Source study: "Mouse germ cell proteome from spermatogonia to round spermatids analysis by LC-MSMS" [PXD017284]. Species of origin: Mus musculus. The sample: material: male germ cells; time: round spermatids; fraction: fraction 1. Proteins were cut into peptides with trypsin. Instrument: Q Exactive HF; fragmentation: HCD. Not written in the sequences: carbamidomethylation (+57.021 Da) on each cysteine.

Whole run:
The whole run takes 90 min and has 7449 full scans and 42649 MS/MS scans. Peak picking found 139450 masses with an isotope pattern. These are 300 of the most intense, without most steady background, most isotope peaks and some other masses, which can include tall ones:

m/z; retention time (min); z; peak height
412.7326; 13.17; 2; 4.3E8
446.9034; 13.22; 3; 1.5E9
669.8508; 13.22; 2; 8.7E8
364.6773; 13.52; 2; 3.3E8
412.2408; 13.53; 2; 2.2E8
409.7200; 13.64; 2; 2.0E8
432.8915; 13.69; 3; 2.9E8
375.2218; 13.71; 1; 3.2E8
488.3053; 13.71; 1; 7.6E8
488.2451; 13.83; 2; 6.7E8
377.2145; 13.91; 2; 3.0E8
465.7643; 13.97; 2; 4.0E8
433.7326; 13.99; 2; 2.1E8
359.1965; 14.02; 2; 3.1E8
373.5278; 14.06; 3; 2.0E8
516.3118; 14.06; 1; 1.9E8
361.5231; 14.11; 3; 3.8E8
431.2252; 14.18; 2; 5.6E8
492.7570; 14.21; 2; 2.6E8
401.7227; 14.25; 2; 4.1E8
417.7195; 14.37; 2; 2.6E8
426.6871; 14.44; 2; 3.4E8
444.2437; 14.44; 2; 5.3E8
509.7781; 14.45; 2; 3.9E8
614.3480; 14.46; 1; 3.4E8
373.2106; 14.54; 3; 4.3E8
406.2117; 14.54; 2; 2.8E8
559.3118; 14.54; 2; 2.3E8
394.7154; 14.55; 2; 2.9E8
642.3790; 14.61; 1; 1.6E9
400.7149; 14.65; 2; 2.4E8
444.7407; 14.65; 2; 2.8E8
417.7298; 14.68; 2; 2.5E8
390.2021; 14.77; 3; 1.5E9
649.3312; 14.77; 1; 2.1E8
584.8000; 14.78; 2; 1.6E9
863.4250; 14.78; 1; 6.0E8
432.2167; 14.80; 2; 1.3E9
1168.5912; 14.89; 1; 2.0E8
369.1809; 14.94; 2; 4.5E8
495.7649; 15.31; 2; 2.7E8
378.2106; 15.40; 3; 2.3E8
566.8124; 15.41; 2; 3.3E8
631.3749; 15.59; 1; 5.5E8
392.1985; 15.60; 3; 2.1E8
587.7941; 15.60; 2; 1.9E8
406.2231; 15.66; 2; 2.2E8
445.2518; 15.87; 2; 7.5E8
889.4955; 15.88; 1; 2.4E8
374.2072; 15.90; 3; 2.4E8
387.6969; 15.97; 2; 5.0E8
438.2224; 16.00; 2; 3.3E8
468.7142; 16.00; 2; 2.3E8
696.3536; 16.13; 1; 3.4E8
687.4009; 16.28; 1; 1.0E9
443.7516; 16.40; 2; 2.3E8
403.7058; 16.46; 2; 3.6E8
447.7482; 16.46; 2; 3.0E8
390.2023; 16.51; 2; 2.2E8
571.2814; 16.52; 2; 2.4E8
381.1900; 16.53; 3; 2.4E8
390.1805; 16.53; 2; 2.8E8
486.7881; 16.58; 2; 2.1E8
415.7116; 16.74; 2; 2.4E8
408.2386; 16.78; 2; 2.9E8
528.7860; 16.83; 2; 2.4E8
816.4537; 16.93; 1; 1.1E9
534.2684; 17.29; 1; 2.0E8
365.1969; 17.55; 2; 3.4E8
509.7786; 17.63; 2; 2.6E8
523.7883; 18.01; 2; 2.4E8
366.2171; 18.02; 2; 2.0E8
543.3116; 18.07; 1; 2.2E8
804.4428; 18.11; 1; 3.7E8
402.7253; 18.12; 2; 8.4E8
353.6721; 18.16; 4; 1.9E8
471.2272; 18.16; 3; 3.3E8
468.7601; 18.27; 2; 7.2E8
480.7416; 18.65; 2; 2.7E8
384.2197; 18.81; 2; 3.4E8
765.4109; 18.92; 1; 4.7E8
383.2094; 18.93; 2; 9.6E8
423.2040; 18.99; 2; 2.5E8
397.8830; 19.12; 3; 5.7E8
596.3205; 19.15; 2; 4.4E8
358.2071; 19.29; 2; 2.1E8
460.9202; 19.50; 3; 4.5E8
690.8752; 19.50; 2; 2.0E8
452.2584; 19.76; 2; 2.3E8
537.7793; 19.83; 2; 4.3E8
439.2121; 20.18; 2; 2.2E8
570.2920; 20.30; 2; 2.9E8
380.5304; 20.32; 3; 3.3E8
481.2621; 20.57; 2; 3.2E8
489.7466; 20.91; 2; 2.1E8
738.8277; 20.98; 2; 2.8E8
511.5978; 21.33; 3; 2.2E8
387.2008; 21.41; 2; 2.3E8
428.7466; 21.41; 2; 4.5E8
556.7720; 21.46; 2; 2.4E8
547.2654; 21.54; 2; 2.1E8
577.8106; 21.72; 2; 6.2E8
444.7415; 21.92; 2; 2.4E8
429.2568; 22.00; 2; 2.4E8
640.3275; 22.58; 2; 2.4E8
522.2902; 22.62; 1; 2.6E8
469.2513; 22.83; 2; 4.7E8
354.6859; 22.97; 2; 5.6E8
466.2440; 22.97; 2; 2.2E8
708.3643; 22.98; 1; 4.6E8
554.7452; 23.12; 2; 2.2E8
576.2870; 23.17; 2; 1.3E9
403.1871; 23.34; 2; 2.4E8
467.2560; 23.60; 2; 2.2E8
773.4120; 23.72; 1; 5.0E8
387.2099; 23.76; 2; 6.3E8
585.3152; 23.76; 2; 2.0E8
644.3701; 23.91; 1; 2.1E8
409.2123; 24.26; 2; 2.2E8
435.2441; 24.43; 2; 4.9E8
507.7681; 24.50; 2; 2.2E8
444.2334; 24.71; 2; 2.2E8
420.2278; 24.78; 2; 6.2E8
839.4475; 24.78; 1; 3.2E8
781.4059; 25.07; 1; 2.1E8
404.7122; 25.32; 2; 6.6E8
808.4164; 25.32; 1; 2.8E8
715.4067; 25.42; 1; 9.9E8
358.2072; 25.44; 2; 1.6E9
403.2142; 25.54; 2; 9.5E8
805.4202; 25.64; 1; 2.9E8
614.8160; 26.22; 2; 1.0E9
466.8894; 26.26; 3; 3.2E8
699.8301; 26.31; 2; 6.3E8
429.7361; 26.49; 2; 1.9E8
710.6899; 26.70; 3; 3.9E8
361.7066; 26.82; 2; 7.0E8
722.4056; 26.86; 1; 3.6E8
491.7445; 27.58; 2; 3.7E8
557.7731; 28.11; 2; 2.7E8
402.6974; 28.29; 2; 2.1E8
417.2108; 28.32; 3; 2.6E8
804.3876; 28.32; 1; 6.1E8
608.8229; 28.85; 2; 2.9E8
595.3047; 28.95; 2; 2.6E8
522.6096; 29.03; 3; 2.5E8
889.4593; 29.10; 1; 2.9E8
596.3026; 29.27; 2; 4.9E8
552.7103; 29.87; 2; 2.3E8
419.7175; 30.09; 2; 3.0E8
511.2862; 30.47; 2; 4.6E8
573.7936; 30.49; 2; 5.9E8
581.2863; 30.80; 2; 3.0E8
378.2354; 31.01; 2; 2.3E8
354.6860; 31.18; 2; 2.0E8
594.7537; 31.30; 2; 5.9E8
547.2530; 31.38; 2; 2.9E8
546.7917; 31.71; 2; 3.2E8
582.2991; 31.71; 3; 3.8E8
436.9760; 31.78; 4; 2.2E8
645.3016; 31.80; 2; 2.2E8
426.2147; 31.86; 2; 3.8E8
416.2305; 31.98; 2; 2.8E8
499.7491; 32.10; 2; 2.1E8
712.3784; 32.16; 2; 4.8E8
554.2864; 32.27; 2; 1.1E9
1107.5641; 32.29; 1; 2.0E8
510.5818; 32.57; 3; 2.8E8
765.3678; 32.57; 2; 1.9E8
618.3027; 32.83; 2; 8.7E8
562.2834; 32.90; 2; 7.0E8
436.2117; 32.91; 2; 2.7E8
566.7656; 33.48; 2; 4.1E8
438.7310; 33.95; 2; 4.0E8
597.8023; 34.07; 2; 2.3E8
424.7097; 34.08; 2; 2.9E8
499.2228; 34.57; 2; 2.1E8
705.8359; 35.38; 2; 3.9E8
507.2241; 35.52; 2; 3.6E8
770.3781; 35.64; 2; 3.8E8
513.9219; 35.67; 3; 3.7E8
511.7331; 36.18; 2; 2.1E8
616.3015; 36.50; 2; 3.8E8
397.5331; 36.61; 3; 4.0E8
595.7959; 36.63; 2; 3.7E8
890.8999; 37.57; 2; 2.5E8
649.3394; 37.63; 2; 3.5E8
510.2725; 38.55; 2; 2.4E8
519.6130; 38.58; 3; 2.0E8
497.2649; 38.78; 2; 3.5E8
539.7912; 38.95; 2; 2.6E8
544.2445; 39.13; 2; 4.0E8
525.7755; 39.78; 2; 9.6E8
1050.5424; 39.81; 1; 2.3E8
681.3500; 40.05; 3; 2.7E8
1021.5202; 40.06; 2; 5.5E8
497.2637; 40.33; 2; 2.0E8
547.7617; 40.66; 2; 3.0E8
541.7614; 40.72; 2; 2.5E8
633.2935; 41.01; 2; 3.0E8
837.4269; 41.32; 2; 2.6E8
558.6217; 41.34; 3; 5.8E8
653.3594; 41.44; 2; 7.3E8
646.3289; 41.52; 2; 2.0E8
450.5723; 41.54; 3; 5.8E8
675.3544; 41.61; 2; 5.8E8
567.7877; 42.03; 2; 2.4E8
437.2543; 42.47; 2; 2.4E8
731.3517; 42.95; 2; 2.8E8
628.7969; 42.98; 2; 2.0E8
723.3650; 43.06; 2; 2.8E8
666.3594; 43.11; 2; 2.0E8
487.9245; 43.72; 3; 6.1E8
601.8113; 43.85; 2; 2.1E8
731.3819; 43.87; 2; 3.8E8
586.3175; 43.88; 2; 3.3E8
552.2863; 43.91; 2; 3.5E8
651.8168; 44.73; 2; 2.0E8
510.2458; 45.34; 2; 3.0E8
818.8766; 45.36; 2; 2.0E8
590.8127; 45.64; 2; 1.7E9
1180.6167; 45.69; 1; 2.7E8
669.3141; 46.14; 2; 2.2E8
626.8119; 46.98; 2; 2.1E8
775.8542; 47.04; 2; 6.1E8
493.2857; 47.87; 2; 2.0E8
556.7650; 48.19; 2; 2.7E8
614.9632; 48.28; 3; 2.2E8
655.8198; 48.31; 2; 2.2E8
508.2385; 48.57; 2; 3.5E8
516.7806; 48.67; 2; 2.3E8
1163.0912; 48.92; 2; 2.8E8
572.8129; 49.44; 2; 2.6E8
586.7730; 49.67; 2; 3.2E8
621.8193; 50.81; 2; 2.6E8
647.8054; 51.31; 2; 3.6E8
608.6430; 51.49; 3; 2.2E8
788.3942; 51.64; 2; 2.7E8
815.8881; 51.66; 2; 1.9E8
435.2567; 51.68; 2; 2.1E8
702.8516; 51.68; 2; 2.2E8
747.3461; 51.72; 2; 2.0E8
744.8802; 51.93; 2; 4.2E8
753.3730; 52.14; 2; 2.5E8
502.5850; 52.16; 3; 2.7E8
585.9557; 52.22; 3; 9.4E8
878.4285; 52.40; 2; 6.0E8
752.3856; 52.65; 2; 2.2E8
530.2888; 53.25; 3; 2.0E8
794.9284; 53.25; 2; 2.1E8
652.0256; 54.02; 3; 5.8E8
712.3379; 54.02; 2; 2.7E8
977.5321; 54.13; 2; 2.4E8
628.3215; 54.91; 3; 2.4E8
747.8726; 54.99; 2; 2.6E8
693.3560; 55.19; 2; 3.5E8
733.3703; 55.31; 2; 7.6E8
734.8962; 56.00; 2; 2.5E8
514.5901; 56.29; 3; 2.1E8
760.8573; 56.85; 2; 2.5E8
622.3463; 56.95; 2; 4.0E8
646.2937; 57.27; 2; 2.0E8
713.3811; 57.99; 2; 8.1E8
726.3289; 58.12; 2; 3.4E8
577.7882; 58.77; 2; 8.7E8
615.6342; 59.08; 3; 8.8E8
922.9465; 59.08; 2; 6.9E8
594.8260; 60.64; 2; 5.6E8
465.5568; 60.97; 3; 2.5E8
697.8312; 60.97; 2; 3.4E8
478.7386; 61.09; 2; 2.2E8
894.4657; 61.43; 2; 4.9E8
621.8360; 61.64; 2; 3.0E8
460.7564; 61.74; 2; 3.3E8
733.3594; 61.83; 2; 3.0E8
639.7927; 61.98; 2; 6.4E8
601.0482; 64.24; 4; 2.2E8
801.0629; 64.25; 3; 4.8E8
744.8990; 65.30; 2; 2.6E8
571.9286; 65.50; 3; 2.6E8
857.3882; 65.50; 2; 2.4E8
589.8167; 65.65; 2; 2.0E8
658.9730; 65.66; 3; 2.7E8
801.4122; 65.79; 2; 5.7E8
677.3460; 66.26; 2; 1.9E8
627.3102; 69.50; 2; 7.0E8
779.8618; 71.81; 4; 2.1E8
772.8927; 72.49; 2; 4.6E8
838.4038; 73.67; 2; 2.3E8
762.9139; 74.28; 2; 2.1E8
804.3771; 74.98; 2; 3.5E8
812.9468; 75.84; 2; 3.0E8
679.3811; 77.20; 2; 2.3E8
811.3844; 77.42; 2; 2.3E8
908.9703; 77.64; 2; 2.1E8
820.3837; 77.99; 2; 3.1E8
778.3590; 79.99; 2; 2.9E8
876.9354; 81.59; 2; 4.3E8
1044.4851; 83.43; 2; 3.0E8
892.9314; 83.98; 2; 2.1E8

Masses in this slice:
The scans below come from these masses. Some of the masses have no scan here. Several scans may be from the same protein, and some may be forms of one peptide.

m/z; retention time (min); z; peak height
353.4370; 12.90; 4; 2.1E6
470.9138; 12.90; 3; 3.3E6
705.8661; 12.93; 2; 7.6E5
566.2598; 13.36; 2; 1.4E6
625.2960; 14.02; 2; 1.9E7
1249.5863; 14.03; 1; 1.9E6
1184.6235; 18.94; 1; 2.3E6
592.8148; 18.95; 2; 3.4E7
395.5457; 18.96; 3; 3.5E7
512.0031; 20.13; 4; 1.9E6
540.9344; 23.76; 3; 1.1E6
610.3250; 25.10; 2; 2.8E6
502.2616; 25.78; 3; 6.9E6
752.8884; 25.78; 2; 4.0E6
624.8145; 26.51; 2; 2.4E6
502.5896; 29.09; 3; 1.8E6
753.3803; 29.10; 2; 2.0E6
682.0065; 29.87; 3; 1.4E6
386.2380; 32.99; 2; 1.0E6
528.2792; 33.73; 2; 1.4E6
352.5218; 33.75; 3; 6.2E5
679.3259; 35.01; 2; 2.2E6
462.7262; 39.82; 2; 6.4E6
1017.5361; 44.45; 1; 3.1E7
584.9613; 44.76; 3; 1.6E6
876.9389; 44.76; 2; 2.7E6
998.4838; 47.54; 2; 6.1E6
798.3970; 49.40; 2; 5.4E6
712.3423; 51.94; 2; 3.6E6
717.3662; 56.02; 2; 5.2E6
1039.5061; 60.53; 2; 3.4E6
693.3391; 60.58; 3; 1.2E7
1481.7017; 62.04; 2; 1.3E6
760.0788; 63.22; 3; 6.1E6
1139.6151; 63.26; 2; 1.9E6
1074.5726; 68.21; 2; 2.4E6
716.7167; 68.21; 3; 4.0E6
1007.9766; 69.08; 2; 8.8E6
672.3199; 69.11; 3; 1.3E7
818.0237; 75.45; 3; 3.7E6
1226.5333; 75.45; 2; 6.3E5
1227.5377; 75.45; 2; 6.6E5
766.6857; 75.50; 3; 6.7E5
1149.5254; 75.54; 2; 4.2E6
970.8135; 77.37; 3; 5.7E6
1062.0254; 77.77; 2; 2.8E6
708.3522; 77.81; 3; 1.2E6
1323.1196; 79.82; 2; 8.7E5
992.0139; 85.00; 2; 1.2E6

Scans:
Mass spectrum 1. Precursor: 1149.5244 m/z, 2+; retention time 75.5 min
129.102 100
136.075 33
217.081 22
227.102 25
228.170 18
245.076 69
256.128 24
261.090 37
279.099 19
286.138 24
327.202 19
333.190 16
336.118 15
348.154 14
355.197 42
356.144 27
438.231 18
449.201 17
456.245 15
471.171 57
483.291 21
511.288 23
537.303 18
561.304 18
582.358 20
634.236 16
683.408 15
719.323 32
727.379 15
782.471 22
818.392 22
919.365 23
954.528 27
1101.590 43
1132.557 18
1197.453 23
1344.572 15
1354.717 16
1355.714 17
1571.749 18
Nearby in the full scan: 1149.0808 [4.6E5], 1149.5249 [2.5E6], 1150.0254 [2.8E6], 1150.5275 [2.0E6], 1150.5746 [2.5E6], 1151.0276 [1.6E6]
Fragment ions: 279.10 y2 | 1197.45 y10 | 228.17 b2 | 483.29 b5 | 582.36 b6 | 683.41 b7 | 782.47 b8 | 954.53 b10 | 1101.59 b11 | 1571.75 b15 | 261.09 y2-H2O | 256.13 internal-PSA | 286.14 internal-GLD | 336.12 internal-DYG | 355.20 internal-PSAV | 356.14 internal-PEE | 449.20 internal-DYGL | 456.25 internal-PSAVT | 471.17 internal-PEED | 634.24 internal-PEEDY | 136.08 Y immonium
Possible sequences:
* VKPSAVTVGDFPEEDYGLDEM, probability 90%

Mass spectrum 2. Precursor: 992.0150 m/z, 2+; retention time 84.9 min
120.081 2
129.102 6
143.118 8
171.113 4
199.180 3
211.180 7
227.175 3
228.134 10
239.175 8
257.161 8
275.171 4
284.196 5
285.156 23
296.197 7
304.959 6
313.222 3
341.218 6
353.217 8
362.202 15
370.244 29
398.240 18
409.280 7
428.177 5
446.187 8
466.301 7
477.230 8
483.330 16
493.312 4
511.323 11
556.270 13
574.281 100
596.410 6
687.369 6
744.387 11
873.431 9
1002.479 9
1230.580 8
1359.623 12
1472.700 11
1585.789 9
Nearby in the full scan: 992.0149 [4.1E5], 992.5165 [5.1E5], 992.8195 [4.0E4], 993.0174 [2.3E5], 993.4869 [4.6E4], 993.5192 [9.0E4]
Fragment ions: 275.17 y2 | 362.20 y3 | 477.23 y4 | 574.28 y5 | 687.37 y6 | 744.39 y7 | 873.43 y8 | 1002.48 y9 | 1230.58 y11 | 1359.62 y12 | 1472.70 y13 | 1585.79 y14 | 171.11 b2 | 228.13 b3 | 285.16 b4 | 398.24 b5 | 511.32 b6 | 129.10 y1-H2O | 257.16 y2-H2O | 556.27 y5-H2O | 493.31 b6-H2O | 143.12 a2 | 370.24 a5 | 483.33 a6 | 199.18 internal-IL-CO | 227.18 internal-IL | 284.20 internal-GIL | 341.22 internal-LGGI | 428.18 internal-PN(deam)SQ
Possible sequences:
* GLGGILLEDIEEGLPN(deam)SQK, probability 99%

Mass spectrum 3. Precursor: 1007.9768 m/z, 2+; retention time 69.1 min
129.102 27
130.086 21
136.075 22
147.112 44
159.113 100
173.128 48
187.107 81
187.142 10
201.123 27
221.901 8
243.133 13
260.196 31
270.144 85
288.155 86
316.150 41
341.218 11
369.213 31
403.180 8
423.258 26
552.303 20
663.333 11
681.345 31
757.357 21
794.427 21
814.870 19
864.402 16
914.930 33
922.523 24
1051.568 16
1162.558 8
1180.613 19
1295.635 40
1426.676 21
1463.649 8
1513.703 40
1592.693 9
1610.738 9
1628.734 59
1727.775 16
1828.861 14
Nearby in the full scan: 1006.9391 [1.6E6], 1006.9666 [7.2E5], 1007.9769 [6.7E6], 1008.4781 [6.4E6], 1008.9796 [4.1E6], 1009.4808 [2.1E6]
Fragment ions: 147.11 y1 | 260.20 y2 | 423.26 y3 | 552.30 y4 | 681.35 y5 | 794.43 y6 | 922.52 y7 | 1051.57 y8 | 1180.61 y9 | 1295.64 y10 | 1426.68 y11 | 1513.70 y12 | 757.36 y12++ | 1628.73 y13 | 814.87 y13++ | 864.40 y14++ | 1828.86 y15 | 914.93 y15++ | 187.11 b2 | 288.16 b3 | 1463.65 b13 | 1592.69 b14 | 129.10 y1-H2O | 130.09 y1-NH3 | 663.33 y5-H2O | 1610.74 y13-H2O | 270.14 b3-H2O | 369.21 b4-H2O | 159.11 a2 | 173.13 internal-VT-CO | 201.12 internal-VT | 243.13 internal-IE | 316.15 internal-TVD | 403.18 internal-TVDS | 136.08 Y immonium
Possible sequences:
* SVTVDSMDEEKIEEYLK, probability 99%

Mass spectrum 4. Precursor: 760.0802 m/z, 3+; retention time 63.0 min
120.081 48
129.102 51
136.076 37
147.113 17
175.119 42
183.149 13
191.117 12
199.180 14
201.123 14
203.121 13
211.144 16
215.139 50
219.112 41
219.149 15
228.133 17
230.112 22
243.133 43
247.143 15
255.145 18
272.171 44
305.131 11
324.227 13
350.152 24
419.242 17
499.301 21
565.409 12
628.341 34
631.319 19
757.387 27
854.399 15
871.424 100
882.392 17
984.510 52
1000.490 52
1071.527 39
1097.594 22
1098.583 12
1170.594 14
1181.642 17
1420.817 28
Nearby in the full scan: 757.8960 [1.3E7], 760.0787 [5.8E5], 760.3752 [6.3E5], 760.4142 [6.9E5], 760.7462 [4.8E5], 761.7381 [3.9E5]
Fragment ions: 175.12 y1 | 272.17 y2 | 499.30 y4 | 628.34 y5 | 757.39 y6 | 871.42 y7 | 984.51 y8 | 1097.59 y9 | 1420.82 y12 | 243.13 b2 | 1181.64 b10 | 255.15 y2-NH3 | 854.40 y7-NH3 | 215.14 a2 | 183.15 internal-PL-CO | 211.14 internal-PL | 228.13 internal-IN | 230.11 internal-TQ | 324.23 internal-PLL
Possible sequences:
* IETQEEKPLLLINEEQVPR, probability 99%
Likely also present: FAMVAPDVQIEDGK (2+), giving 147.11 y1 | 219.11 b2 | 350.15 b3 | 1000.49 y9 | 1071.53 y10 | 1170.59 y11

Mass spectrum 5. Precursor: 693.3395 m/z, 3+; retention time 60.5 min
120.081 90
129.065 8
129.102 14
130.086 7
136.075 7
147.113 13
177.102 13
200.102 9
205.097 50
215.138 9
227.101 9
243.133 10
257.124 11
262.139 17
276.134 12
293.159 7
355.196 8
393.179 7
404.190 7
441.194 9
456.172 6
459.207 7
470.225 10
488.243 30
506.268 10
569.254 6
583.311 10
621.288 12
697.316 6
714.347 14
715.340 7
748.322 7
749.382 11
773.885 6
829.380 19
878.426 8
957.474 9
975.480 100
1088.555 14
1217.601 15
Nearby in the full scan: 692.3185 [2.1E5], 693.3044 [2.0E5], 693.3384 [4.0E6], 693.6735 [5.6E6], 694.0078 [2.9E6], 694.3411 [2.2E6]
Fragment ions: 147.11 y1 | 262.14 y2 | 393.18 y3 | 506.27 y4 | 621.29 y5 | 749.38 y6 | 878.43 y7 | 975.48 y8 | 488.24 y8++ | 1088.56 y9 | 1217.60 y10 | 773.89 y13++ | 205.10 b2 | 276.13 b3 | 404.19 b4 | 748.32 b7 | 129.10 y1-H2O | 130.09 y1-NH3 | 957.47 y8-H2O | 177.10 a2 | 129.07 internal-GA | 200.10 internal-AQ | 215.14 internal-TI | 227.10 internal-PE | 243.13 internal-IE | 257.12 internal-QQ | 355.20 internal-PEK | 459.21 internal-DTIE | 470.23 internal-PEKD | 583.31 internal-PEKDL | 714.35 internal-PEKDLM | 120.08 F immonium
Possible sequences:
* FGAQQDTIEIPEKDLMDK, probability 99%

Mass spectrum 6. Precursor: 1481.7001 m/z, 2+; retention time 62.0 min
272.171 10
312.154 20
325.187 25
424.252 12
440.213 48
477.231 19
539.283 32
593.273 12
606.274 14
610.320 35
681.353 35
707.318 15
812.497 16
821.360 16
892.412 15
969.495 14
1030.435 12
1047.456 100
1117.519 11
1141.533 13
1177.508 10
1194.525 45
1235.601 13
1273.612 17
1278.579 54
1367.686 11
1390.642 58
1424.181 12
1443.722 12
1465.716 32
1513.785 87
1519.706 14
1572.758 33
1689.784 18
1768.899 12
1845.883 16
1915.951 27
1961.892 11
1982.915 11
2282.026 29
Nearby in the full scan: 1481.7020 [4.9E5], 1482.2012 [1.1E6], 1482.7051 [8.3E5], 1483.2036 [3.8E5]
Fragment ions: 477.23 y4 | 606.27 y5 | 707.32 y6 | 821.36 y7 | 1047.46 y9 | 1194.53 y10 | 1390.64 y12 | 1519.71 y13 | 1689.78 y15 | 1845.88 y17 | 1982.92 y18 | 2282.03 y21 | 1141.53 y21++ | 1424.18 y27++ | 312.15 b3 | 440.21 b4 | 539.28 b5 | 610.32 b6 | 681.35 b7 | 1117.52 b11 | 1273.61 b13 | 1443.72 b15 | 1572.76 b16 | 1768.90 b18 | 1915.95 b19 | 1030.44 y9-NH3 | 1177.51 y10-NH3 | 325.19 internal-PVQ | 424.25 internal-PVQV
Possible sequences:
* DPVQVAAPSDHGVGIEPVFPENTENSEK, probability 99%

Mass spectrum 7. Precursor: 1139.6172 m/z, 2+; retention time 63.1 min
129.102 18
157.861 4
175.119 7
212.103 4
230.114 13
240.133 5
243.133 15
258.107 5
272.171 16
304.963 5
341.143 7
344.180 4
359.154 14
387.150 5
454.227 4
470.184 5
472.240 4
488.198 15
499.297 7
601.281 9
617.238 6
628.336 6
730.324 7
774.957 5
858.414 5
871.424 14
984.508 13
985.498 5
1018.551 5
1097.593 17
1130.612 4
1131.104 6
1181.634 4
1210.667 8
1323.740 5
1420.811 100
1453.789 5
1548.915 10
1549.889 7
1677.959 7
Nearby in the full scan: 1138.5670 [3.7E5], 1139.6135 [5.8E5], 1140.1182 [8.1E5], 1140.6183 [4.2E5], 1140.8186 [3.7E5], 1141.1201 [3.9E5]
Same neutral mass as scan 4, in a different charge state and at about the same time. Recurring here: that scan's y1, y2, y4, y5, y7, y8, y9 and y12.
Fragment ions: 175.12 y1 | 272.17 y2 | 499.30 y4 | 628.34 y5 | 871.42 y7 | 984.51 y8 | 1097.59 y9 | 1210.67 y10 | 1420.81 y12 | 1548.92 y13 | 774.96 y13++ | 1677.96 y14 | 1018.55 y17++ | 243.13 b2 | 344.18 b3 | 472.24 b4 | 601.28 b5 | 730.32 b6 | 858.41 b7 | 1181.63 b10 | 454.23 b4-H2O | 1130.61 p-H2O++ | 1131.10 p-NH3++ | 212.10 internal-TQ-H2O | 230.11 internal-TQ | 258.11 internal-QE | 341.14 internal-ETQ-H2O | 359.15 internal-ETQ | 387.15 internal-QEE | 488.20 internal-ETQE
Possible sequences:
* IETQEEKPLLLINEEQVPR, probability 99%

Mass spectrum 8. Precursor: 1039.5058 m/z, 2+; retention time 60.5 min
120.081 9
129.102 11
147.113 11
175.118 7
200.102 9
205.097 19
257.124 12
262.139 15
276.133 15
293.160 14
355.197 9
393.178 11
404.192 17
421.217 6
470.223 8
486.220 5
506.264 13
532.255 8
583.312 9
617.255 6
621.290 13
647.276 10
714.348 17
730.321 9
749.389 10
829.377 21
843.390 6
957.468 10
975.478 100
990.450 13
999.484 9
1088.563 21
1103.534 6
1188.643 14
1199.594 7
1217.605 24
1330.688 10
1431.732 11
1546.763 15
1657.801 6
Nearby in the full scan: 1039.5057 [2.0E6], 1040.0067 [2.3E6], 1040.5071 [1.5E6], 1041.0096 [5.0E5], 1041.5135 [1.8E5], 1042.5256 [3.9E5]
Same neutral mass as scan 5, at another charge and at about the same time. The peaks in common include scan 5's y2, y3, y4, y5, y6, y8, y9 and y10.
Fragment ions: 147.11 y1 | 262.14 y2 | 393.18 y3 | 506.26 y4 | 621.29 y5 | 749.39 y6 | 975.48 y8 | 1088.56 y9 | 1217.61 y10 | 1330.69 y11 | 1431.73 y12 | 1546.76 y13 | 205.10 b2 | 276.13 b3 | 404.19 b4 | 532.26 b5 | 647.28 b6 | 990.45 b9 | 1103.53 b10 | 129.10 y1-H2O | 957.47 y8-H2O | 1199.59 y10-H2O | 1657.80 y14-NH3 | 843.39 b8-H2O | 200.10 internal-AQ | 257.12 internal-QQ | 355.20 internal-PEK | 470.22 internal-PEKD | 714.35 internal-PEKDLM | 120.08 F immonium
Possible sequences:
* FGAQQDTIEIPEKDLMDK, probability 99%

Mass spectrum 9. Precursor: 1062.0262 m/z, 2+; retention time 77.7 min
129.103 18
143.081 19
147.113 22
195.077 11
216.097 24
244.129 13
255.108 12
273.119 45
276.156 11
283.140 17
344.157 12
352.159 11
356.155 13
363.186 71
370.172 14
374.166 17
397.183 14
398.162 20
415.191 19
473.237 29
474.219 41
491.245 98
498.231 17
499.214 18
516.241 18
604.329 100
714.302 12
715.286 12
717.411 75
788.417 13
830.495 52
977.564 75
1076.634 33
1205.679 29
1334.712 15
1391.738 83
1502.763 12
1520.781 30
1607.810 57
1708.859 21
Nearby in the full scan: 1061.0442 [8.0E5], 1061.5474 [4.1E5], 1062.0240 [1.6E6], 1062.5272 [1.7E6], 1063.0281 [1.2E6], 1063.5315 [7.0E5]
Fragment ions: 147.11 y1 | 276.16 y2 | 363.19 y3 | 491.25 y4 | 604.33 y5 | 717.41 y6 | 830.50 y7 | 977.56 y8 | 1076.63 y9 | 1205.68 y10 | 1334.71 y11 | 1391.74 y12 | 1520.78 y13 | 1607.81 y14 | 1708.86 y15 | 143.08 b2 | 244.13 b3 | 415.19 b5 | 516.24 b6 | 129.10 y1-H2O | 473.24 y4-H2O | 474.22 y4-NH3 | 1502.76 y13-H2O | 283.14 b4-H2O | 397.18 b5-H2O | 398.16 b5-NH3 | 498.23 b6-H2O | 499.21 b6-NH3 | 714.30 b8-H2O | 715.29 b8-NH3 | 216.10 internal-NT | 255.11 internal-TGN-H2O | 273.12 internal-TGN | 344.16 internal-ATGN | 374.17 internal-TGNT
Possible sequences:
* AATGNTSEGEEVFLLIQSEK, probability 99%

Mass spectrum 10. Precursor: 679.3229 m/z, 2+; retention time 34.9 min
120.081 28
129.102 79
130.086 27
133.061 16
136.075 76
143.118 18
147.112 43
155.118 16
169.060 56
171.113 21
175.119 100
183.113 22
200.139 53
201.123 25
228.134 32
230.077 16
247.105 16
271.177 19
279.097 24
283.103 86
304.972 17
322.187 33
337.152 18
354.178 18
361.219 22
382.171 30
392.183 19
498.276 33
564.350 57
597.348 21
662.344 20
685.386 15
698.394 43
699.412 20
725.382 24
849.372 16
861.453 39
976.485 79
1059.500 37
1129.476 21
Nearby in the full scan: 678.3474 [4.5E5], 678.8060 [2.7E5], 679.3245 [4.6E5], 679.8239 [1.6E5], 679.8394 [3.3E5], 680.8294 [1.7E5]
Fragment ions: 175.12 y1 | 361.22 y3 | 498.28 y4 | 597.35 y5 | 698.39 y6 | 861.45 y7 | 976.49 y8 | 169.06 b2 | 283.10 b3 | 382.17 b4 | 354.18 a4 | 183.11 internal-TV-H2O | 201.12 internal-TV | 279.10 internal-DY | 136.08 Y immonium
Possible sequences:
* AN(-nh3)NVDYTVHSVR, probability 70%

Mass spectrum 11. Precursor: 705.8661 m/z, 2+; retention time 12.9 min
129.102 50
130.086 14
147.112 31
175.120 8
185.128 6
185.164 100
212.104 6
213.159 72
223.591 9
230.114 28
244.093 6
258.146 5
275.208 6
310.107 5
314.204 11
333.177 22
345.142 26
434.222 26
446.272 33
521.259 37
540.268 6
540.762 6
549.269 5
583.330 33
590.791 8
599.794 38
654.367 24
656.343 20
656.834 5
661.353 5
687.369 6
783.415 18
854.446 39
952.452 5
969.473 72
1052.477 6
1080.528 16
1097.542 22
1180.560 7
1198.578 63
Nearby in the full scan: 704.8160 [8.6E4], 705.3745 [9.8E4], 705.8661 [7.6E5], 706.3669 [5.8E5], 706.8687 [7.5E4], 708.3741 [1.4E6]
Fragment ions: 147.11 y1 | 275.21 y2 | 446.27 y4 | 583.33 y5 | 654.37 y6 | 783.42 y7 | 854.45 y8 | 969.47 y9 | 549.27 y10++ | 1198.58 y11 | 599.79 y11++ | 213.16 b2 | 314.20 b3 | 129.10 y1-H2O | 130.09 y1-NH3 | 952.45 y9-NH3 | 1180.56 y11-H2O | 590.79 y11-H2O++ | 540.27 b5-NH3 | 185.16 a2 | 212.10 internal-TQ-H2O | 230.11 internal-TQ | 244.09 internal-QD | 345.14 internal-TQD
Possible sequences:
* VLTQDAEAHGNKK, probability 99%

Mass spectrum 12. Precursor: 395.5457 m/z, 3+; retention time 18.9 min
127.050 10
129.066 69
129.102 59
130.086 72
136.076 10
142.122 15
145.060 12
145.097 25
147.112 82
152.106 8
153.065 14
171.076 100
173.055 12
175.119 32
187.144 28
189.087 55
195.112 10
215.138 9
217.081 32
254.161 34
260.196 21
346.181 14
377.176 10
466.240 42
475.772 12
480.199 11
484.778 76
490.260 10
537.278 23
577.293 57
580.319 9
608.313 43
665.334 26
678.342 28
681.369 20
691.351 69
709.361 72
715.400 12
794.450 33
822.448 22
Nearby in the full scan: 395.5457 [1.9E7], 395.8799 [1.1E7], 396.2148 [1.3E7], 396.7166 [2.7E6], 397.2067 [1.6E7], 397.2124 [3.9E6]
Fragment ions: 147.11 y1 | 260.20 y2 | 715.40 y7 | 484.78 y9++ | 217.08 b2 | 377.18 b7++ | 129.10 y1-H2O | 130.09 y1-NH3 | 475.77 y9-H2O++ | 189.09 a2 | 466.24 internal-DPRP | 537.28 internal-PRPDA | 608.31 internal-PRPDAA
Possible sequences:
* TDPRPDAATIK, probability 99%

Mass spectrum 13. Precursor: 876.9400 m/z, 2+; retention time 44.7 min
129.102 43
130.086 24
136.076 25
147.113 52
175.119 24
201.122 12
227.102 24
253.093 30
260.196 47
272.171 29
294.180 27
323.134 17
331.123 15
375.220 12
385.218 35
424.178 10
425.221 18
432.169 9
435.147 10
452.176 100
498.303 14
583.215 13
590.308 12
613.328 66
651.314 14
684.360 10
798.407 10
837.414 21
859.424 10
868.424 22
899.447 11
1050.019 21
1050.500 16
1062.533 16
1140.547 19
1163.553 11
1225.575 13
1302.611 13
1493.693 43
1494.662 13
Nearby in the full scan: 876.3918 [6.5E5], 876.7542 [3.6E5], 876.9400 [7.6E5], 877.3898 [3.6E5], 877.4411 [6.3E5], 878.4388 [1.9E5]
Fragment ions: 147.11 y1 | 260.20 y2 | 375.22 y3 | 590.31 y5 | 1140.55 y10 | 385.22 b3 | 498.30 b4 | 613.33 b5 | 684.36 b6 | 798.41 b7 | 899.45 b8 | 1062.53 b9 | 1163.55 b10 | 1493.69 b13 | 129.10 y1-H2O | 130.09 y1-NH3 | 837.41 y7-NH3 | 868.42 p-NH3++ | 331.12 internal-SQD | 432.17 internal-TSQD | 136.08 Y immonium
Possible sequences:
* RLDIN(deam)ANTYTSQDLK, probability 99%

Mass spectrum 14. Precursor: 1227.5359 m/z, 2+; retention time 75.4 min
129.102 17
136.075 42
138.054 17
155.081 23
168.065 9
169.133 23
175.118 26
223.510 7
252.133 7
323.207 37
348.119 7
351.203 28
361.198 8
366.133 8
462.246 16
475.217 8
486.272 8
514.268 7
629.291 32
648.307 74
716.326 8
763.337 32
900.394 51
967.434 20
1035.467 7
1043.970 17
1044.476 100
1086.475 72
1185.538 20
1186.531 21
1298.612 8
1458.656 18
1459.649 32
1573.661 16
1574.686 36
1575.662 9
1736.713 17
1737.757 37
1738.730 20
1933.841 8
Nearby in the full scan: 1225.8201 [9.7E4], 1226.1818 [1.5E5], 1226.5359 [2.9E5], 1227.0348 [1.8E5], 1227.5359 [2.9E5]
Fragment ions: 175.12 y1 | 361.20 y2 | 462.25 y3 | 648.31 y5 | 763.34 y6 | 900.39 y7 | 1086.48 y8 | 1185.54 y9 | 1298.61 y10 | 1458.66 y11 | 1573.66 y12 | 1043.97 y17++ | 366.13 b3 | 716.33 b7 | 1035.47 y17-NH3++ | 348.12 b3-H2O | 155.08 internal-PG | 252.13 internal-PGP | 351.20 internal-PGPV | 475.22 internal-PVYD | 514.27 internal-PGPVY | 629.29 internal-PGPVYD | 136.08 Y immonium | 1044.48 y17++ isotope | 1459.65 y11 isotope
Possible sequences:
* YSDPGPVYDCLVWHDGETWR isolated at M+2, probability 99%

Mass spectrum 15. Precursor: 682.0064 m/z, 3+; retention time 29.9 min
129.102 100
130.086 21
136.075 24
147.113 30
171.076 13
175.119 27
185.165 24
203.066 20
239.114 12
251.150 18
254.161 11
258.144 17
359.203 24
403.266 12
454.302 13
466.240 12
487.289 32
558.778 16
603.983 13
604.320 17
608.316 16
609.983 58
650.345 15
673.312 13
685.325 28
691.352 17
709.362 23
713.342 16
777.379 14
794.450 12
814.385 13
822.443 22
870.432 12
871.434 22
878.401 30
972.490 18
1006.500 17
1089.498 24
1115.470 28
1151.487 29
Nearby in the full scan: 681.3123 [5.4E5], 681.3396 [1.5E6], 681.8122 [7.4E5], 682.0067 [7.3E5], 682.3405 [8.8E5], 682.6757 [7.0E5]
Fragment ions: 147.11 y1 | 403.27 y3 | 878.40 y7 | 1006.50 y8 | 609.98 y16+++ | 129.10 y1-H2O | 130.09 y1-NH3 | 258.14 y2-NH3
Possible sequences:
* TDPRPDAATIKNDMDKQK, probability 60%

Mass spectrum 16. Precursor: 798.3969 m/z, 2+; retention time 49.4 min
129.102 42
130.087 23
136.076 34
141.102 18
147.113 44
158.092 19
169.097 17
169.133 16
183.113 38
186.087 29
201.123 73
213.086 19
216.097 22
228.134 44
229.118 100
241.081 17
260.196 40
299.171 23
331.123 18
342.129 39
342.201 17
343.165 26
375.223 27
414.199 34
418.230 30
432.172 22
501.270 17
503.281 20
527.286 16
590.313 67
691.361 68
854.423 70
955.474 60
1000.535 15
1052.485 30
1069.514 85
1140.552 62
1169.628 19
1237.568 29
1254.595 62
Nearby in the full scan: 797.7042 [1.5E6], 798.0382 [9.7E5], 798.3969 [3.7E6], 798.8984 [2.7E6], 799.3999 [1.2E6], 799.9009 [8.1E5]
Relative to scan 13, this peptide measures about 157.09 Da lighter. The peaks in common include scan 13's y1, y2, y3, y5 and y10. Shifted by that mass: that scan's b6 to 527.29 (b5 here).
Fragment ions: 147.11 y1 | 260.20 y2 | 375.22 y3 | 503.28 y4 | 590.31 y5 | 691.36 y6 | 854.42 y7 | 955.47 y8 | 1069.51 y9 | 1140.55 y10 | 1254.60 y11 | 229.12 b2 | 342.20 b3 | 527.29 b5 | 129.10 y1-H2O | 130.09 y1-NH3 | 1052.49 y9-NH3 | 1237.57 y11-NH3 | 201.12 a2 | 158.09 internal-NA-CO | 186.09 internal-NA | 216.10 internal-NT | 228.13 internal-IN | 299.17 internal-INA | 331.12 internal-SQD | 414.20 internal-DINA | 432.17 internal-TSQD | 136.08 Y immonium
Possible sequences:
* LDINANTYTSQDLK, probability 99%

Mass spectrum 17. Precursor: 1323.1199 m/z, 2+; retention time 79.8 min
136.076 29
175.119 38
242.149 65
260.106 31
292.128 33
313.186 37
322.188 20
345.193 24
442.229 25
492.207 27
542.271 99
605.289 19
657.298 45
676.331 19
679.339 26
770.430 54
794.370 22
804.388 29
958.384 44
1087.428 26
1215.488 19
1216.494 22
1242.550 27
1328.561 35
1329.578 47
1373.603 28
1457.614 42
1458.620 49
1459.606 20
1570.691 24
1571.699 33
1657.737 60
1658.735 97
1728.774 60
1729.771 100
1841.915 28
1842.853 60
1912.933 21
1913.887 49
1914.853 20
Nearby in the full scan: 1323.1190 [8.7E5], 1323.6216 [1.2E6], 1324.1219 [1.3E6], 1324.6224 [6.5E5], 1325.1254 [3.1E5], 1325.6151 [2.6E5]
Fragment ions: 175.12 y1 | 322.19 y2 | 542.27 y4 | 657.30 y5 | 958.38 y8 | 1087.43 y9 | 1215.49 y10 | 1328.56 y11 | 1457.61 y12 | 1570.69 y13 | 1657.74 y14 | 1728.77 y15 | 242.15 b2 | 313.19 b3 | 442.23 b4 | 605.29 b5 | 804.39 b7 | 292.13 internal-YQ | 492.21 internal-QAEY | 136.08 Y immonium | 1216.49 y10 isotope | 1458.62 y12 isotope | 1571.70 y13 isotope | 1658.74 y14 isotope | 1729.77 y15 isotope
Possible sequences:
* LQAEYQALASLELQEGEDDGYFR, probability 99%

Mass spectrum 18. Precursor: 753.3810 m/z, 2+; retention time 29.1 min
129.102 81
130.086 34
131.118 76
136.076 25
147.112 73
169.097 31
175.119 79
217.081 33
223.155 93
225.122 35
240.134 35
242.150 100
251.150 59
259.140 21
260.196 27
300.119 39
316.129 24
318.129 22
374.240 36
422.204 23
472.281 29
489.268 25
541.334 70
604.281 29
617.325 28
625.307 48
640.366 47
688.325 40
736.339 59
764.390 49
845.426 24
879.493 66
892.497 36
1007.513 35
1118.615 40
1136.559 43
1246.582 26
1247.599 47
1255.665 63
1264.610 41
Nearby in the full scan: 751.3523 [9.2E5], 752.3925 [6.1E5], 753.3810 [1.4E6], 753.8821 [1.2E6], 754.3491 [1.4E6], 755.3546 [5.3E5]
Fragment ions: 147.11 y1 | 260.20 y2 | 374.24 y3 | 489.27 y4 | 617.33 y5 | 764.39 y6 | 892.50 y7 | 1007.51 y8 | 1136.56 y9 | 1264.61 y10 | 242.15 b2 | 1246.58 b10 | 129.10 y1-H2O | 130.09 y1-NH3 | 1247.60 y10-NH3 | 688.33 y11-NH3++ | 225.12 b2-NH3
Possible sequences:
* LQQEDKFQN(deam)NLK, probability 95%

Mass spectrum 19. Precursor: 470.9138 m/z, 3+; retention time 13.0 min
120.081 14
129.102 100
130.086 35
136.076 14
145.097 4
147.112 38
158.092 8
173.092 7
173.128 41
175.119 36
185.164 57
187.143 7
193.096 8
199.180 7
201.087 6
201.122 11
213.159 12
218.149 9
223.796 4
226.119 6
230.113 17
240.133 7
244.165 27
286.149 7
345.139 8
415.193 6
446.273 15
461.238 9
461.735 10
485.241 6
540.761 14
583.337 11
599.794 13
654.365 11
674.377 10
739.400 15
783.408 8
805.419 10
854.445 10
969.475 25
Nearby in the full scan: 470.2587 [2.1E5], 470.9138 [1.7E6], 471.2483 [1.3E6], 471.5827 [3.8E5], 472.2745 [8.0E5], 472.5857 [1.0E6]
Same neutral mass as scan 11, in a different charge state and at about the same time. Recurring here: scan 11's y1, y4, y5, y6, y7, y8, y9 and y11++.
Fragment ions: 147.11 y1 | 446.27 y4 | 583.34 y5 | 654.37 y6 | 783.41 y7 | 854.45 y8 | 969.48 y9 | 485.24 y9++ | 599.79 y11++ | 213.16 b2 | 129.10 y1-H2O | 130.09 y1-NH3 | 540.76 y10-NH3++ | 185.16 a2 | 345.14 internal-TQD
Possible sequences:
* VLTQDAEAHGNKK, probability 99%

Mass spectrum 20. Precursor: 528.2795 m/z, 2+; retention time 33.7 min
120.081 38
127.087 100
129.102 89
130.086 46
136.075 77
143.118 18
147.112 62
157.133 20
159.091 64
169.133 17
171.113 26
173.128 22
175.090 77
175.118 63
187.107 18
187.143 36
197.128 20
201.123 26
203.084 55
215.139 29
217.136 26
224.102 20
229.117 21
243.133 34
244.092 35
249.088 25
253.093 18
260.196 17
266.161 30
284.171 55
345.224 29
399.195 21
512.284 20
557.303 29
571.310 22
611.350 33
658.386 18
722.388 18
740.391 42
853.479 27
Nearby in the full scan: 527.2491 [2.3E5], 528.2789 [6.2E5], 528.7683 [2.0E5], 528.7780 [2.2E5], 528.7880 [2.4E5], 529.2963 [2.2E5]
Fragment ions: 147.11 y1 | 284.17 y2 | 399.20 y3 | 512.28 y4 | 611.35 y5 | 740.39 y6 | 853.48 y7 | 203.08 b2 | 129.10 y1-H2O | 130.09 y1-NH3 | 266.16 y2-H2O | 722.39 y6-H2O | 175.09 a2
Possible sequences:
* AMIEVIN(deam)HK, probability 99%

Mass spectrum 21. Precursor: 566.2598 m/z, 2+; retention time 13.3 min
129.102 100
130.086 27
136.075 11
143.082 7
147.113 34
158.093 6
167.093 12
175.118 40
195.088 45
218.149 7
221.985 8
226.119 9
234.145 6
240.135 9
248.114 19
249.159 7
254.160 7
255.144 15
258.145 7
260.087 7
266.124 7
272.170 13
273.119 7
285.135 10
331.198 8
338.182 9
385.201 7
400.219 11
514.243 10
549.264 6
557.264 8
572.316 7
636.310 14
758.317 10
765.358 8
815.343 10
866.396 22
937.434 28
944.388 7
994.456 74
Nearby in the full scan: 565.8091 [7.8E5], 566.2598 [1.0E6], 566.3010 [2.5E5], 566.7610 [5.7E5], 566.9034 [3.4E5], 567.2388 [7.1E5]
Fragment ions: 175.12 y1 | 272.17 y2 | 636.31 y5 | 765.36 y6 | 866.40 y7 | 937.43 y8 | 994.46 y9 | 195.09 b2 | 266.12 b3 | 158.09 y1-NH3 | 254.16 y2-H2O | 255.14 y2-NH3 | 248.11 b3-H2O | 167.09 a2 | 136.08 Y immonium
Possible sequences:
* HGATEYSNPR, probability 99%

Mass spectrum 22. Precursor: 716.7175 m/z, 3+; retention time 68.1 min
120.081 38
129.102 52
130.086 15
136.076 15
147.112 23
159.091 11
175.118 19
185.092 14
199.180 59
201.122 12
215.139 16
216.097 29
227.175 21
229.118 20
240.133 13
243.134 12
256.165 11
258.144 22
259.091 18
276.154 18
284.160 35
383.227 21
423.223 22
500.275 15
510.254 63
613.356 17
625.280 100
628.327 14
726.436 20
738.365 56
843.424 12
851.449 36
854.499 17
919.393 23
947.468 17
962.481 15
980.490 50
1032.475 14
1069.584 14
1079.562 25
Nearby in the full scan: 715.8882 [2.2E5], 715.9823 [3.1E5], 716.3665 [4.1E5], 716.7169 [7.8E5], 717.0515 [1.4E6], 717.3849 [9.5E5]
Fragment ions: 147.11 y1 | 276.15 y2 | 423.22 y3 | 510.25 y4 | 625.28 y5 | 738.37 y6 | 851.45 y7 | 980.49 y8 | 1079.56 y9 | 227.18 b2 | 613.36 b5 | 726.44 b6 | 854.50 b7 | 1069.58 b9 | 129.10 y1-H2O | 130.09 y1-NH3 | 258.14 y2-H2O | 962.48 y8-H2O | 199.18 a2 | 201.12 internal-VE-CO | 215.14 internal-EL-CO | 216.10 internal-QS | 229.12 internal-VE | 243.13 internal-EL | 259.09 internal-EE | 120.08 F immonium
Possible sequences:
* LIKEELQSQVELLN(deam)SFEK, probability 99%

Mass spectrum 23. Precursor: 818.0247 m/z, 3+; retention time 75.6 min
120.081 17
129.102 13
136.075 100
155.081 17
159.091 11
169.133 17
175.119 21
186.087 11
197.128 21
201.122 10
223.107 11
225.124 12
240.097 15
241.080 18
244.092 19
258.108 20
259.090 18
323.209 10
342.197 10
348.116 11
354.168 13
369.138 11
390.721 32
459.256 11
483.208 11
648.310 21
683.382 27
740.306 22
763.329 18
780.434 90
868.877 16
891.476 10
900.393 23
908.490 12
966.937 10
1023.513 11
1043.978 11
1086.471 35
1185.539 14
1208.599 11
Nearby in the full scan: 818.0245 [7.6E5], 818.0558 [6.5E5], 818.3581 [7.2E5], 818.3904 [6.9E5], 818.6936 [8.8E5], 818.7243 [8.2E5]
Fragment ions: 175.12 y1 | 648.31 y5 | 763.33 y6 | 900.39 y7 | 1086.47 y8 | 1185.54 y9 | 868.88 y13++ | 966.94 y15++ | 1043.98 y17++ | 348.12 b3-H2O | 223.11 a2 | 136.08 Y immonium | 159.09 W immonium
Possible sequences:
* YSDPGPVYDCLVWHDGETWR, probability 90%

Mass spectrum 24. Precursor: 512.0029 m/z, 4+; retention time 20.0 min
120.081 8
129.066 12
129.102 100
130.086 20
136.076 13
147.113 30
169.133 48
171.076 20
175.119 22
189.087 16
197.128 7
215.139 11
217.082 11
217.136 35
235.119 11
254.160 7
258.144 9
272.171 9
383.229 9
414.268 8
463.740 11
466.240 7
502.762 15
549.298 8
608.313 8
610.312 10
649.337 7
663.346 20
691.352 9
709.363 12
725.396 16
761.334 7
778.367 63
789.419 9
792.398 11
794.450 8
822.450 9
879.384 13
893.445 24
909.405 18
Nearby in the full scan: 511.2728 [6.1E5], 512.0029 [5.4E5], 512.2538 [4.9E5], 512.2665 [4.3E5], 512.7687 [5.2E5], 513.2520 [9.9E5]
Fragment ions: 147.11 y1 | 649.34 y5 | 879.38 y7 | 610.31 y16+++ | 217.08 b2 | 129.10 y1-H2O | 130.09 y1-NH3 | 258.14 y2-NH3 | 189.09 a2
Possible sequences:
* TDPRPDAATIKN(deam)DMDKQK, probability 55%

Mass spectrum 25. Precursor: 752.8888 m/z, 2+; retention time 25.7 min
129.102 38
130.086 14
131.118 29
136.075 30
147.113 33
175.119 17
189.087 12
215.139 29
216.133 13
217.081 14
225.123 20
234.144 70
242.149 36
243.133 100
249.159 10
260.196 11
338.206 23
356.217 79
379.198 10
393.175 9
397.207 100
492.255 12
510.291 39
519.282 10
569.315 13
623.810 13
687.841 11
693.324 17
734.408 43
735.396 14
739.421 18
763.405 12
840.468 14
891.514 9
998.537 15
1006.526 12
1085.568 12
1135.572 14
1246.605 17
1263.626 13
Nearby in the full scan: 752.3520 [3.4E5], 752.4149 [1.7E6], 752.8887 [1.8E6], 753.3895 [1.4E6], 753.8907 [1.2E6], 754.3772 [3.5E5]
Against scan 18, the neutral mass is about 0.98 Da lighter. Shared peaks include that scan's b2, y1 and y2. Moved by the same mass: that scan's y6 to 763.41, y8 to 1006.53, y9 to 1135.57, y10 to 1263.63.
Fragment ions: 147.11 y1 | 260.20 y2 | 763.41 y6 | 1006.53 y8 | 1135.57 y9 | 1263.63 y10 | 242.15 b2 | 129.10 y1-H2O | 130.09 y1-NH3 | 1246.61 y10-NH3 | 623.81 y10-NH3++ | 687.84 y11-NH3++ | 225.12 b2-NH3
Possible sequences:
* LQQEDKFQNNLK, probability 99%

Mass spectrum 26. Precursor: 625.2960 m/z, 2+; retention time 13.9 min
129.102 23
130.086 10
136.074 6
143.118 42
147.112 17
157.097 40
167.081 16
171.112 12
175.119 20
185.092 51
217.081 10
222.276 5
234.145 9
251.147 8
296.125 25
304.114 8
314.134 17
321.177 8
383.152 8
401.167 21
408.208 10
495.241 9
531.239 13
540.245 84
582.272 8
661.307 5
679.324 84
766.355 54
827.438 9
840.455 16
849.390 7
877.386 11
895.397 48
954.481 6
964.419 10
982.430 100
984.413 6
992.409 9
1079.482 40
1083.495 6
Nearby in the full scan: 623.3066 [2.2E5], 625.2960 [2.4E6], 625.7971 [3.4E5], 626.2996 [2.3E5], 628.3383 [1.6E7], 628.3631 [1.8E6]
Fragment ions: 147.11 y1 | 234.15 y2 | 321.18 y3 | 408.21 y4 | 495.24 y5 | 582.27 y6 | 679.32 y7 | 766.36 y8 | 895.40 y9 | 982.43 y10 | 1079.48 y11 | 540.25 y11++ | 171.11 b2 | 129.10 y1-H2O | 130.09 y1-NH3 | 661.31 y7-H2O | 877.39 y9-H2O | 964.42 y10-H2O | 531.24 y11-H2O++ | 143.12 a2 | 157.10 internal-PS-CO | 167.08 internal-PS-H2O | 185.09 internal-PS | 217.08 internal-SE | 296.13 internal-PSE-H2O | 304.11 internal-SES | 314.13 internal-PSE | 401.17 internal-PSES
Possible sequences:
* AVPSESPSSSSSK, probability 99%

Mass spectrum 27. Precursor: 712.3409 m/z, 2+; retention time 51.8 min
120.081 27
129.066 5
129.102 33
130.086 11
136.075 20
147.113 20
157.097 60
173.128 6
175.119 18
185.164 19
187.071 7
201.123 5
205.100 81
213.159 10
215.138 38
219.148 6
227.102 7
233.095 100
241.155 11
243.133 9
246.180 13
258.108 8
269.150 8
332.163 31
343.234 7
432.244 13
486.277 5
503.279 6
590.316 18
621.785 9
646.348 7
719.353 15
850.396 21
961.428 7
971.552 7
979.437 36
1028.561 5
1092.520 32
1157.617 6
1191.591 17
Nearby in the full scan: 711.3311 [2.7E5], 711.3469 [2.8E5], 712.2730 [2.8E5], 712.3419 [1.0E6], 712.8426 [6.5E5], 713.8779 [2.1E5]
Fragment ions: 147.11 y1 | 246.18 y2 | 432.24 y4 | 503.28 y5 | 590.32 y6 | 719.35 y7 | 850.40 y8 | 979.44 y9 | 1092.52 y10 | 1191.59 y11 | 233.10 b2 | 332.16 b3 | 129.10 y1-H2O | 130.09 y1-NH3 | 961.43 y9-H2O | 205.10 a2 | 129.07 internal-AG | 185.16 internal-VI-CO | 187.07 internal-GE | 213.16 internal-VI | 215.14 internal-IE-CO | 243.13 internal-IE | 258.11 internal-AGE
Possible sequences:
* TMVIEMESAGEVK, probability 99%

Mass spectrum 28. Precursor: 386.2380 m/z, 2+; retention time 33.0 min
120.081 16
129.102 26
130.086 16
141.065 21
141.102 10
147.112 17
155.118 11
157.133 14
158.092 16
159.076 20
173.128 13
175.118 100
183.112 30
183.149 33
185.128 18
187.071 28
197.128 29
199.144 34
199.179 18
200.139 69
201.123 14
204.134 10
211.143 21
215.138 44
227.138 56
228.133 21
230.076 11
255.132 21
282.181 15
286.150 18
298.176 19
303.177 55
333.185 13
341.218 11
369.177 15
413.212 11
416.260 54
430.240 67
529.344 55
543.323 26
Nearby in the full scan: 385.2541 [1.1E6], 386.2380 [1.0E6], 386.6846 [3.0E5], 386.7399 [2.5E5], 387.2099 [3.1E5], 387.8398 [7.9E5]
Fragment ions: 175.12 y1 | 303.18 y3 | 416.26 y4 | 529.34 y5 | 158.09 y1-NH3 | 286.15 y3-NH3 | 215.14 a2
Possible sequences:
* ELLIAGR, probability 95%

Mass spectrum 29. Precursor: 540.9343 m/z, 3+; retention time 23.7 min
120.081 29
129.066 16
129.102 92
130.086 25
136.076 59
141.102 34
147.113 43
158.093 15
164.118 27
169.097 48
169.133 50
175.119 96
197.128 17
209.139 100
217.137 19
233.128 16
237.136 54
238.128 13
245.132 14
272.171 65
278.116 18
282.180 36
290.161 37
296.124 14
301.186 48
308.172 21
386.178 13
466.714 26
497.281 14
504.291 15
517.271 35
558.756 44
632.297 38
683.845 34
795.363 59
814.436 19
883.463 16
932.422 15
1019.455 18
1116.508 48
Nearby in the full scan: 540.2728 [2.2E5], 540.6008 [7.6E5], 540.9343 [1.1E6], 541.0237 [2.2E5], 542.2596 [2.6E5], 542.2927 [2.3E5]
Fragment ions: 175.12 y1 | 517.27 y4 | 632.30 y5 | 795.36 y6 | 932.42 y7 | 466.71 y7++ | 1019.46 y8 | 1116.51 y9 | 558.76 y9++ | 237.14 b2 | 308.17 b3 | 504.29 b5 | 158.09 y1-NH3 | 290.16 b3-H2O | 209.14 a2 | 141.10 internal-AP-CO | 169.10 internal-AP | 169.13 internal-PV-CO | 197.13 internal-PV | 136.08 Y immonium
Possible sequences:
* HVAPVPSHYDVQDR isolated at M+1, probability 99%

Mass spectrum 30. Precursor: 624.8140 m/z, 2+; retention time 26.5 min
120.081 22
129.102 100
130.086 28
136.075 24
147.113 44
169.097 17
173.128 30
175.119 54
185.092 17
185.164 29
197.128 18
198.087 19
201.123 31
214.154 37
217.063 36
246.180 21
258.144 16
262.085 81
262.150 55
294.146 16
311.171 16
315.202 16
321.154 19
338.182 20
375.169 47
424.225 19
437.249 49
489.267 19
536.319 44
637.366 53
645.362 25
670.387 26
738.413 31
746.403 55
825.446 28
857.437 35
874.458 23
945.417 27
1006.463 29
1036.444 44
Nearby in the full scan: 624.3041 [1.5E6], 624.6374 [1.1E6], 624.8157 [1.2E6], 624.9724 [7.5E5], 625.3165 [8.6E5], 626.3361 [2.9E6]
Fragment ions: 147.11 y1 | 246.18 y2 | 489.27 y4 | 645.36 y6 | 746.40 y7 | 874.46 y8 | 262.09 b2 | 375.17 b3 | 129.10 y1-H2O | 130.09 y1-NH3 | 857.44 y8-NH3 | 198.09 b2-CH4SO | 311.17 b3-CH4SO | 258.14 internal-TGV
Possible sequences:
* M(ox)NLQTGVNEVK, probability 99%

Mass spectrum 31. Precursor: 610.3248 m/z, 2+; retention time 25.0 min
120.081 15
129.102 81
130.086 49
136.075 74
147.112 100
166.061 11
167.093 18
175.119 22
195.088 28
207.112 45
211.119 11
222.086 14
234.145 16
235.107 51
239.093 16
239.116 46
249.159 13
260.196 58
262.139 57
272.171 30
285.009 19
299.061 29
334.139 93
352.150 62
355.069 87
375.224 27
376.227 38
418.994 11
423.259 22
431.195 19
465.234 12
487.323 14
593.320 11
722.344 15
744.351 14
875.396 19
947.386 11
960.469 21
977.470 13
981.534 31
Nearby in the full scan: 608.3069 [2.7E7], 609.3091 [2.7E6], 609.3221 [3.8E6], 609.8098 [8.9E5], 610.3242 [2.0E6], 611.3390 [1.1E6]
Fragment ions: 147.11 y1 | 260.20 y2 | 487.32 y5 | 981.53 y9 | 239.12 b2 | 431.20 b8++ | 129.10 y1-H2O | 130.09 y1-NH3 | 211.12 a2
Possible sequences:
* THN(deam)EHLAGVLK, probability 95%

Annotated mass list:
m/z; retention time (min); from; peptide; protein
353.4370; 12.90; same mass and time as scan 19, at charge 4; VLTQDAEAHGNKK; Efcab5
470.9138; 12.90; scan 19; VLTQDAEAHGNKK; Efcab5
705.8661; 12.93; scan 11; VLTQDAEAHGNKK; Efcab5
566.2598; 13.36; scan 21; HGATEYSNPR; Mdm4
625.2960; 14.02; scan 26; AVPSESPSSSSSK; Gtf2e2
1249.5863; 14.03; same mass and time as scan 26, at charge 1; AVPSESPSSSSSK; Gtf2e2
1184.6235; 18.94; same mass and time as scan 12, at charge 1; TDPRPDAATIK; Tpp2
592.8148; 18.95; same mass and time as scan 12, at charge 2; TDPRPDAATIK; Tpp2
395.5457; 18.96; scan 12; TDPRPDAATIK; Tpp2
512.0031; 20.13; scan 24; TDPRPDAATIKN(deam)DMDKQK (uncertain); Tpp2, if the peptide is right
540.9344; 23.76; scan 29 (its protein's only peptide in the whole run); HVAPVPSHYDVQDR isolated at M+1; Mospd3 (rests on one peptide)
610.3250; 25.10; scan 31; THN(deam)EHLAGVLK; Gtf2e2
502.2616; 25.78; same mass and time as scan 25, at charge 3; LQQEDKFQNNLK; Sil1
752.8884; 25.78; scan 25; LQQEDKFQNNLK; Sil1
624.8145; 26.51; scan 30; M(ox)NLQTGVNEVK; Sil1
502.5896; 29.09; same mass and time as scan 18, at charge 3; LQQEDKFQN(deam)NLK; Sil1
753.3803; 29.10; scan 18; LQQEDKFQN(deam)NLK; Sil1
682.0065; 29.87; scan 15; TDPRPDAATIKNDMDKQK (uncertain); Tpp2, if the peptide is right
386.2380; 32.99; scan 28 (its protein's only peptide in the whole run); ELLIAGR; Slc5a4a (rests on one peptide)
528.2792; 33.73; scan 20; AMIEVIN(deam)HK; Tpp2
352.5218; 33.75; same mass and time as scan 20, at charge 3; AMIEVIN(deam)HK; Tpp2
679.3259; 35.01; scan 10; AN(-nh3)NVDYTVHSVR (uncertain); Tpp2, if the peptide is right
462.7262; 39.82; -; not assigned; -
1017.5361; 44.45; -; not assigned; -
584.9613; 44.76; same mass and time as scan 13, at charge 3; RLDIN(deam)ANTYTSQDLK; Sil1
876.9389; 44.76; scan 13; RLDIN(deam)ANTYTSQDLK; Sil1
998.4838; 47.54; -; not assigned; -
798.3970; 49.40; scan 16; LDINANTYTSQDLK; Sil1
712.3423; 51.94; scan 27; TMVIEMESAGEVK; Efcab5
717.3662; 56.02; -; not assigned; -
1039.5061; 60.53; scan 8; FGAQQDTIEIPEKDLMDK; Mcm2
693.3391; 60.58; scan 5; FGAQQDTIEIPEKDLMDK; Mcm2
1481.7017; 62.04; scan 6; DPVQVAAPSDHGVGIEPVFPENTENSEK; Tpp2
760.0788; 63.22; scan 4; IETQEEKPLLLINEEQVPR; Efcab5
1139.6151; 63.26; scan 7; IETQEEKPLLLINEEQVPR; Efcab5
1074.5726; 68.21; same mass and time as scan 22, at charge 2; LIKEELQSQVELLN(deam)SFEK; Tpp2
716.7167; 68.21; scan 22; LIKEELQSQVELLN(deam)SFEK; Tpp2
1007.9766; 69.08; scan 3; SVTVDSMDEEKIEEYLK; Gtf2e2
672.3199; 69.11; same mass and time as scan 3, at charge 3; SVTVDSMDEEKIEEYLK; Gtf2e2
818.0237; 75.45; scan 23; YSDPGPVYDCLVWHDGETWR; Tpp2
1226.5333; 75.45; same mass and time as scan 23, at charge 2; YSDPGPVYDCLVWHDGETWR; Tpp2
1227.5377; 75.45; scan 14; YSDPGPVYDCLVWHDGETWR isolated at M+2; Tpp2
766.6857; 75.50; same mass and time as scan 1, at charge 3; VKPSAVTVGDFPEEDYGLDEM; Tbcb
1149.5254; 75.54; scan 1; VKPSAVTVGDFPEEDYGLDEM; Tbcb
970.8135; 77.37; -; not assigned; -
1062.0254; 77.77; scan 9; AATGNTSEGEEVFLLIQSEK; Ift56
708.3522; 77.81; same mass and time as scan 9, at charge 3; AATGNTSEGEEVFLLIQSEK; Ift56
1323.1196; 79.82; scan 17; LQAEYQALASLELQEGEDDGYFR; Sil1
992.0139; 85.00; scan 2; GLGGILLEDIEEGLPN(deam)SQK; Gtf2e2

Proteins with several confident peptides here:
- Scans 2, 3, 26 and 31: 4 peptides of General transcription factor IIE subunit 2 (Gtf2e2, Q9D902). These scans cover residues 26-38, 163-181, 223-239 and 273-283 of its 292 residues.
- Scans 4, 7, 11, 19 and 27: 3 peptides of EF-hand calcium-binding domain-containing protein 5 (Efcab5, A0JP43). These scans cover residues 591-609, 910-922 and 1212-1224 of its 1406 residues.
- Scans 6, 12, 14, 20, 22 and 23: 5 peptides of Tripeptidyl-peptidase 2 (Tpp2, Q64514). These scans cover residues 169-186, 188-207, 313-321, 537-564 and 1113-1123 of its 1262 residues. Scans 10, 15 and 24 may belong here too.
- Scans 13, 16, 17, 18, 25 and 30: 5 peptides of Nucleotide exchange factor SIL1 (Sil1, Q9EPK6). These scans cover residues 93-115, 122-136 and 429-451 of its 465 residues.